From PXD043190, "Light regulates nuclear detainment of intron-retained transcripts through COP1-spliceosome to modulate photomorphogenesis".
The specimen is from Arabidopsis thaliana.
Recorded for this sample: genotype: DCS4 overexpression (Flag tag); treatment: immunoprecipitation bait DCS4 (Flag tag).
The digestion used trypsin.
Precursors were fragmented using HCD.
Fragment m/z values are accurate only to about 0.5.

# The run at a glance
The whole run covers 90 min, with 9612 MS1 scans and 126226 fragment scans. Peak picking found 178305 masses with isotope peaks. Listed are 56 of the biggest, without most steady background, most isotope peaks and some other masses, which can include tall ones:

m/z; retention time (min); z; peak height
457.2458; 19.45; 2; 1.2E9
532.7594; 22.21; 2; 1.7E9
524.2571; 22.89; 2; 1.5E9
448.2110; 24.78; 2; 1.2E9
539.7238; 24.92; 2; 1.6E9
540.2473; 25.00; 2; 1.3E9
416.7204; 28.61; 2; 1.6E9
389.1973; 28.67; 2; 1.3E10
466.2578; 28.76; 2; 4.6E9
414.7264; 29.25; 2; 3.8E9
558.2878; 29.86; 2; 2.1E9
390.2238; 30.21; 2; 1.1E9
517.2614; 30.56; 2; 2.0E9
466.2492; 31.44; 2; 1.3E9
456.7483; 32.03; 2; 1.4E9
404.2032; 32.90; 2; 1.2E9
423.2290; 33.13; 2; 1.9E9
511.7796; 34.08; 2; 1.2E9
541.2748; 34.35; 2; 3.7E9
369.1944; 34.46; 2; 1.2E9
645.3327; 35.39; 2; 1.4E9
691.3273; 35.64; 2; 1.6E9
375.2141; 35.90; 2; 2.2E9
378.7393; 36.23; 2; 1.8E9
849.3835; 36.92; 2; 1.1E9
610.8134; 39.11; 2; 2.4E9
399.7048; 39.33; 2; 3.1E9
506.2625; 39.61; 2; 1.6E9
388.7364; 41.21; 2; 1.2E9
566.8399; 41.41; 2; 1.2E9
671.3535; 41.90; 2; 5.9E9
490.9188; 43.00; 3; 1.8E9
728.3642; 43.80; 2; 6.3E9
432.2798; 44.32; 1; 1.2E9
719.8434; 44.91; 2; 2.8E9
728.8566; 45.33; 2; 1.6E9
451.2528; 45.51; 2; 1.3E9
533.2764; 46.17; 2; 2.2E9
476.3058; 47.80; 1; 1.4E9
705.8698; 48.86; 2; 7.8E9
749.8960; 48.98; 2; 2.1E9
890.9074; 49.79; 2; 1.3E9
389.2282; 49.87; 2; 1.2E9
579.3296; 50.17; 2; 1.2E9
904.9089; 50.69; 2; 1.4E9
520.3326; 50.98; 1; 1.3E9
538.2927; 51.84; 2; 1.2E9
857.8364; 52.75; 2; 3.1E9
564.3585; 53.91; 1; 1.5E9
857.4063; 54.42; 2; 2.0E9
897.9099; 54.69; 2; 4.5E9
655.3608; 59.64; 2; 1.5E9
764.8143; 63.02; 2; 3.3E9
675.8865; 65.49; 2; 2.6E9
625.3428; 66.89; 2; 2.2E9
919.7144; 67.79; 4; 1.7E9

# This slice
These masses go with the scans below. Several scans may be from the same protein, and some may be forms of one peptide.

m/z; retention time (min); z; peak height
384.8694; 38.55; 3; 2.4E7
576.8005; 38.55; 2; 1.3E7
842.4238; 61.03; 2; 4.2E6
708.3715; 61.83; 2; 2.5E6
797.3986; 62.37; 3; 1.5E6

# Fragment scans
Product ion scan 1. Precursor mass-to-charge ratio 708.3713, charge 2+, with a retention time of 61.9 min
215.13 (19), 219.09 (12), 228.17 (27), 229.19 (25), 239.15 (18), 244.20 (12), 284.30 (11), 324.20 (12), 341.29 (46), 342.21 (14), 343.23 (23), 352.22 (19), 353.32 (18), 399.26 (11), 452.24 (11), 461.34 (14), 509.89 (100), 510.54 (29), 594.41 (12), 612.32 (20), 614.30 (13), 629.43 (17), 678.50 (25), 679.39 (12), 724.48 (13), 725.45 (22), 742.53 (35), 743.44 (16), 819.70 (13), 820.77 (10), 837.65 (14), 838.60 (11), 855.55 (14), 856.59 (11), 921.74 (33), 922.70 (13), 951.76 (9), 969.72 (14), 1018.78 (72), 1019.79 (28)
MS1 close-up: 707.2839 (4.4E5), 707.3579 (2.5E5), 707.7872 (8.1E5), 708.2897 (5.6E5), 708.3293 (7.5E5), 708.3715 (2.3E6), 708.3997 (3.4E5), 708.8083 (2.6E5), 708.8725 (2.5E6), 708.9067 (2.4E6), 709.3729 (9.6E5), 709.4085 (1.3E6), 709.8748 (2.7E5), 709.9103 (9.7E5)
Fragment assignments: y2 (219.09), b6 (629.43), b7 (742.53), b8 (855.55), b9 (969.72), b3-H2O (352.22), b6-NH3 (612.32), b7-H2O (724.48), b7-NH3 (725.45), b8-H2O (837.65), b7 isotope (743.44)
Leading candidate: QLQSGDIINIDVT
Match probability: 90%

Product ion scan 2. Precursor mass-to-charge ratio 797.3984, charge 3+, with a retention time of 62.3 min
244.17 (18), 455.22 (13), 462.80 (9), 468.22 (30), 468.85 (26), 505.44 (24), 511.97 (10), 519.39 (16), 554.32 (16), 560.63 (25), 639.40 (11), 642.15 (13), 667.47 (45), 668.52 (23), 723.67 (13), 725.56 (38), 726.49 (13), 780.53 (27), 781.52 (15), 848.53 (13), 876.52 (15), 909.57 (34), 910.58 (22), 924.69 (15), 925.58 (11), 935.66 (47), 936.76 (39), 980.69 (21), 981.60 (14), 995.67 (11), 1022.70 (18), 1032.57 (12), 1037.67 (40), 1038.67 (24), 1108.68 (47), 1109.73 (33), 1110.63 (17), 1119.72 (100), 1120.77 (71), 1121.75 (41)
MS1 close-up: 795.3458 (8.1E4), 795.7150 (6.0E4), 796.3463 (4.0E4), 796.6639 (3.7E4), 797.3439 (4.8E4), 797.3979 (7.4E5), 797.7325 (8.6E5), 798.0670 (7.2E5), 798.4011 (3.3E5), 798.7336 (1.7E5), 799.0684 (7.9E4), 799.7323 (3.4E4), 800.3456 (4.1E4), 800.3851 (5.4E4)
Fragment assignments: y2 (244.17), y5 (505.44), y6 (668.52), y7 (725.56), y9 (935.66), y10 (1022.70), y10 2+ (511.97), y11 (1119.72), y11 2+ (560.63), y12 2+ (642.15), b5 (554.32), b6 (667.47), b7 (780.53), b8 (909.57), b9 (980.69), b10 (1037.67), b10 2+ (519.39), b11 (1108.68), y7 isotope (726.49), b7 isotope (781.52), b8 isotope (910.58), b9 isotope (981.60), b10 isotope (1038.67), b11 isotope (1109.73), y11 isotope (1120.77)
Leading candidate: AVHDMIIEAGAYPSPLGYGGFPK
Match probability: 99%

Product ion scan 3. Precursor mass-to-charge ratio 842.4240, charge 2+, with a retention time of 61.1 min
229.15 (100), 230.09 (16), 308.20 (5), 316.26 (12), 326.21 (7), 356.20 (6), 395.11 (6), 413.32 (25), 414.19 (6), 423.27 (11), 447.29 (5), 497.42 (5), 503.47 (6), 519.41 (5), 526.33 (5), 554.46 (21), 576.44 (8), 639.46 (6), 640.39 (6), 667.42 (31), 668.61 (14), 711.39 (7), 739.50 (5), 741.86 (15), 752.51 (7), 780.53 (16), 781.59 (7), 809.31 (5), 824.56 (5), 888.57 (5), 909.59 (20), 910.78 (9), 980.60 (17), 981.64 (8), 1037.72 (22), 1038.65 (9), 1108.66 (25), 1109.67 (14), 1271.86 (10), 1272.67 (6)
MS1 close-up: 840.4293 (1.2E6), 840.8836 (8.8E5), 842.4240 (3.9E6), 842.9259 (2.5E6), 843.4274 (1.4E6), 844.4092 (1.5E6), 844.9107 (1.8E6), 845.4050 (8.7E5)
Against scan 2, the neutral mass is about 706.34 Da lighter. Shared peaks include scan 2's b5, b6, b7, b8, b9, b10, b10 2+ and b11. Moved by the same mass: scan 2's y9 to 229.15 (y2 here), y10 to 316.26 (y3 here), y11 to 413.32 (y4 here).
Fragment assignments: y2 (229.15), y3 (316.26), y4 (413.32), y5 (576.44), b3 (308.20), b4 (423.27), b5 (554.46), b6 (667.42), b7 (780.53), b8 (909.59), b9 (980.60), b10 (1037.72), b10 2+ (519.41), b11 (1108.66), b12 (1271.86), a5 (526.33), a6 (639.46), a7 (752.51), y4 isotope (414.19), b6 isotope (668.61), b7 isotope (781.59), b8 isotope (910.78), b9 isotope (981.64), b10 isotope (1038.65), b11 isotope (1109.67), b12 isotope (1272.67)
Leading candidate: AVHDMIIEAGAYPSPL
Match probability: 99%

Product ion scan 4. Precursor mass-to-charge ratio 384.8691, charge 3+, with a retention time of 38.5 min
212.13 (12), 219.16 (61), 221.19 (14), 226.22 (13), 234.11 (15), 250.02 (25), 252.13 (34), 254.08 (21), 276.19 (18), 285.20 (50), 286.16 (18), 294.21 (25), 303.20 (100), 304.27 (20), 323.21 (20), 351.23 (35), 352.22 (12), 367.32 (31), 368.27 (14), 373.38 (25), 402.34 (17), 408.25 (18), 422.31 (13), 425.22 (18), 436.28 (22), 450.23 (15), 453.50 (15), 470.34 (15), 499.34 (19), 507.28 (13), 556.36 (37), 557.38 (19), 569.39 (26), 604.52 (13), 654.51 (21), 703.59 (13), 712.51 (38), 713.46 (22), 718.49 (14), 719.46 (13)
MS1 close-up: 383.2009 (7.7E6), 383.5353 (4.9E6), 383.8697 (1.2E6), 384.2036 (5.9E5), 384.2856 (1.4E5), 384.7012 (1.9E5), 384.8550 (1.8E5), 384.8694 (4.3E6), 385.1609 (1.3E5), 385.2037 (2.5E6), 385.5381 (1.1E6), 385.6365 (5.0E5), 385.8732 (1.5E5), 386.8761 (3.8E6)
Fragment assignments: y2 (303.20), y3 (402.34), y4 (499.34), y5 (556.36), y7 (712.51), y8 2+ (425.22), b4 2+ (221.19), b7 (654.51), y2-H2O (285.20), b8-H2O 2+ (367.32), a2 (219.16), a3 (276.19), y7 isotope (713.46)
Leading candidate: FVGHGVGPVFH
Match probability: 99%

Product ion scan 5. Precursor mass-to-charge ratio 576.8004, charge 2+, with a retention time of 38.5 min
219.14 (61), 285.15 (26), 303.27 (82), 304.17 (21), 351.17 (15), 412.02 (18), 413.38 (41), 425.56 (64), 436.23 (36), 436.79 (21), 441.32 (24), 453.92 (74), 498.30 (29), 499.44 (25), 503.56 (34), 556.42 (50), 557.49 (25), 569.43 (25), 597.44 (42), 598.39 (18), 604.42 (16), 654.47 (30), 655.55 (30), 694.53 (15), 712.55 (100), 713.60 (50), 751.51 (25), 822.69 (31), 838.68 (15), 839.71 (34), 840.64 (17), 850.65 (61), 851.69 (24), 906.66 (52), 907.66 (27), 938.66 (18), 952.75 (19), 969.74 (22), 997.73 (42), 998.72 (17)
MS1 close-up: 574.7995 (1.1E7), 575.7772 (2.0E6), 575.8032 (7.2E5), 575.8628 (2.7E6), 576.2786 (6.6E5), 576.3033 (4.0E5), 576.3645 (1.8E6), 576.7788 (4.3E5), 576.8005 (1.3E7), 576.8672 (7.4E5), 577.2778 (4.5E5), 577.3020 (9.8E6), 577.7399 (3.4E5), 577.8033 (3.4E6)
The same neutral mass as scan 4, at another charge and at about the same time. Recurring here: that scan's b7, y2, y4, y5, y7 and y8 2+.
Fragment assignments: y2 (303.27), y4 (499.44), y5 (556.42), y7 (712.55), y8 2+ (425.56), y9 (906.66), y9 2+ (453.92), y10 2+ (503.56), b4 (441.32), b5 (498.30), b6 (597.44), b7 (654.47), b8 (751.51), b9 (850.65), b10 (997.73), y7-H2O (694.53), a4 (413.38), a6 (569.43), b6 isotope (598.39), y7 isotope (713.60), b9 isotope (851.69), y9 isotope (907.66), b10 isotope (998.72)
Leading candidate: FVGHGVGPVFH
Match probability: 99%

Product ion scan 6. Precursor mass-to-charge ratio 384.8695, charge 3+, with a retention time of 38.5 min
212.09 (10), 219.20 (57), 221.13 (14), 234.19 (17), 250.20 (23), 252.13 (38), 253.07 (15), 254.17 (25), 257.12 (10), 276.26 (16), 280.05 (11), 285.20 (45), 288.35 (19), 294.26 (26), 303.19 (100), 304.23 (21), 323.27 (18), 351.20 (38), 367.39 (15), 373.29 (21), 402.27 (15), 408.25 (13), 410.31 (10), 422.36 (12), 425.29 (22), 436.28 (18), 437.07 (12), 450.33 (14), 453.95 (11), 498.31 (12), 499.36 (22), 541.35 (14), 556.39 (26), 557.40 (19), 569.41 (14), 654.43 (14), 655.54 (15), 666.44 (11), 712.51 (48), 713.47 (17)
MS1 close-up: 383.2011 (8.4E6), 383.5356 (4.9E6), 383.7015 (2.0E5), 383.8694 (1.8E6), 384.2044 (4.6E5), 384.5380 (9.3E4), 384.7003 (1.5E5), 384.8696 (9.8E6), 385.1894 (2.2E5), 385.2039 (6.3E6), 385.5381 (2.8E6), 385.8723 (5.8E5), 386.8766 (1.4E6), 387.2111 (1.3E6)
The same neutral mass as scan 5, in a different charge state and at about the same time. The peaks in common include that scan's b5, b7, y2, y4, y5, y7, y8 2+ and y9 2+.
Fragment assignments: y2 (303.19), y3 (402.27), y4 (499.36), y5 (556.39), y6 (655.54), y7 (712.51), y8 2+ (425.29), y9 2+ (453.95), b5 (498.31), b7 (654.43), y2-H2O (285.20), b8-H2O 2+ (367.39), a2 (219.20), a3 (276.26), y7 isotope (713.47)
Leading candidate: FVGHGVGPVFH
Match probability: 99%

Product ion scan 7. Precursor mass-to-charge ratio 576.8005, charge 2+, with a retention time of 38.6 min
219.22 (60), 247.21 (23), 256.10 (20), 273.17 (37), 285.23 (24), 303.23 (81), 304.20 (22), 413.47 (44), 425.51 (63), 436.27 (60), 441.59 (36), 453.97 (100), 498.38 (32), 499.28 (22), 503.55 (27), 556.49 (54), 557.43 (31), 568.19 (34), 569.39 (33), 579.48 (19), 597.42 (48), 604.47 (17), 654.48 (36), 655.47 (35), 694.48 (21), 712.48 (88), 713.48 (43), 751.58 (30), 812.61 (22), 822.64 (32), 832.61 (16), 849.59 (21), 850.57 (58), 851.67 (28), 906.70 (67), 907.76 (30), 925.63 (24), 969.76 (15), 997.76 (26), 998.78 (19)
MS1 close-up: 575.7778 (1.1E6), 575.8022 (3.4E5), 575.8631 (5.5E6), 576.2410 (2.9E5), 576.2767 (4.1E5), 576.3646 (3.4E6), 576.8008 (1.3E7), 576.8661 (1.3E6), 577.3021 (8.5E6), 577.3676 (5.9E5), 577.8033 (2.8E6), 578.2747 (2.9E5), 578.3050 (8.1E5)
The same precursor as scan 5 and at about the same time. Recurring here: that scan's b10, y2, y5, y7, y8 2+, y9, y9 2+ and y10 2+.
Fragment assignments: y2 (303.23), y5 (556.49), y6 (655.47), y7 (712.48), y8 (849.59), y8 2+ (425.51), y9 (906.70), y9 2+ (453.97), y10 2+ (503.55), b2 (247.21), b5 (498.38), b6 (597.42), b7 (654.48), b8 (751.58), b9 (850.57), b10 (997.76), y2-H2O (285.23), y7-H2O (694.48), b6-H2O (579.48), b9-H2O (832.61), a2 (219.22), p-H2O 2+ (568.19), y7 isotope (713.48), b9 isotope (851.67), y9 isotope (907.76), b10 isotope (998.78)
Leading candidate: FVGHGVGPVFH
Match probability: 99%

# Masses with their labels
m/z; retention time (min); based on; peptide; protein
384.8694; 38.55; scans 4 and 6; FVGHGVGPVFH; MAP1B
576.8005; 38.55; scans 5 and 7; FVGHGVGPVFH; MAP1B
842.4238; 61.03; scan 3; AVHDMIIEAGAYPSPL; MAP1B
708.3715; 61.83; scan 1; QLQSGDIINIDVT; MAP1B
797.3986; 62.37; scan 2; AVHDMIIEAGAYPSPLGYGGFPK; MAP1B

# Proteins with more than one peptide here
- Scans 1, 2, 3, 4, 5, 6 and 7: 4 peptides of Methionine aminopeptidase 1B, chloroplastic (MAP1B, Q9FV52). These scans cover residues 165-187, 206-218 and 287-297 of its 369 residues.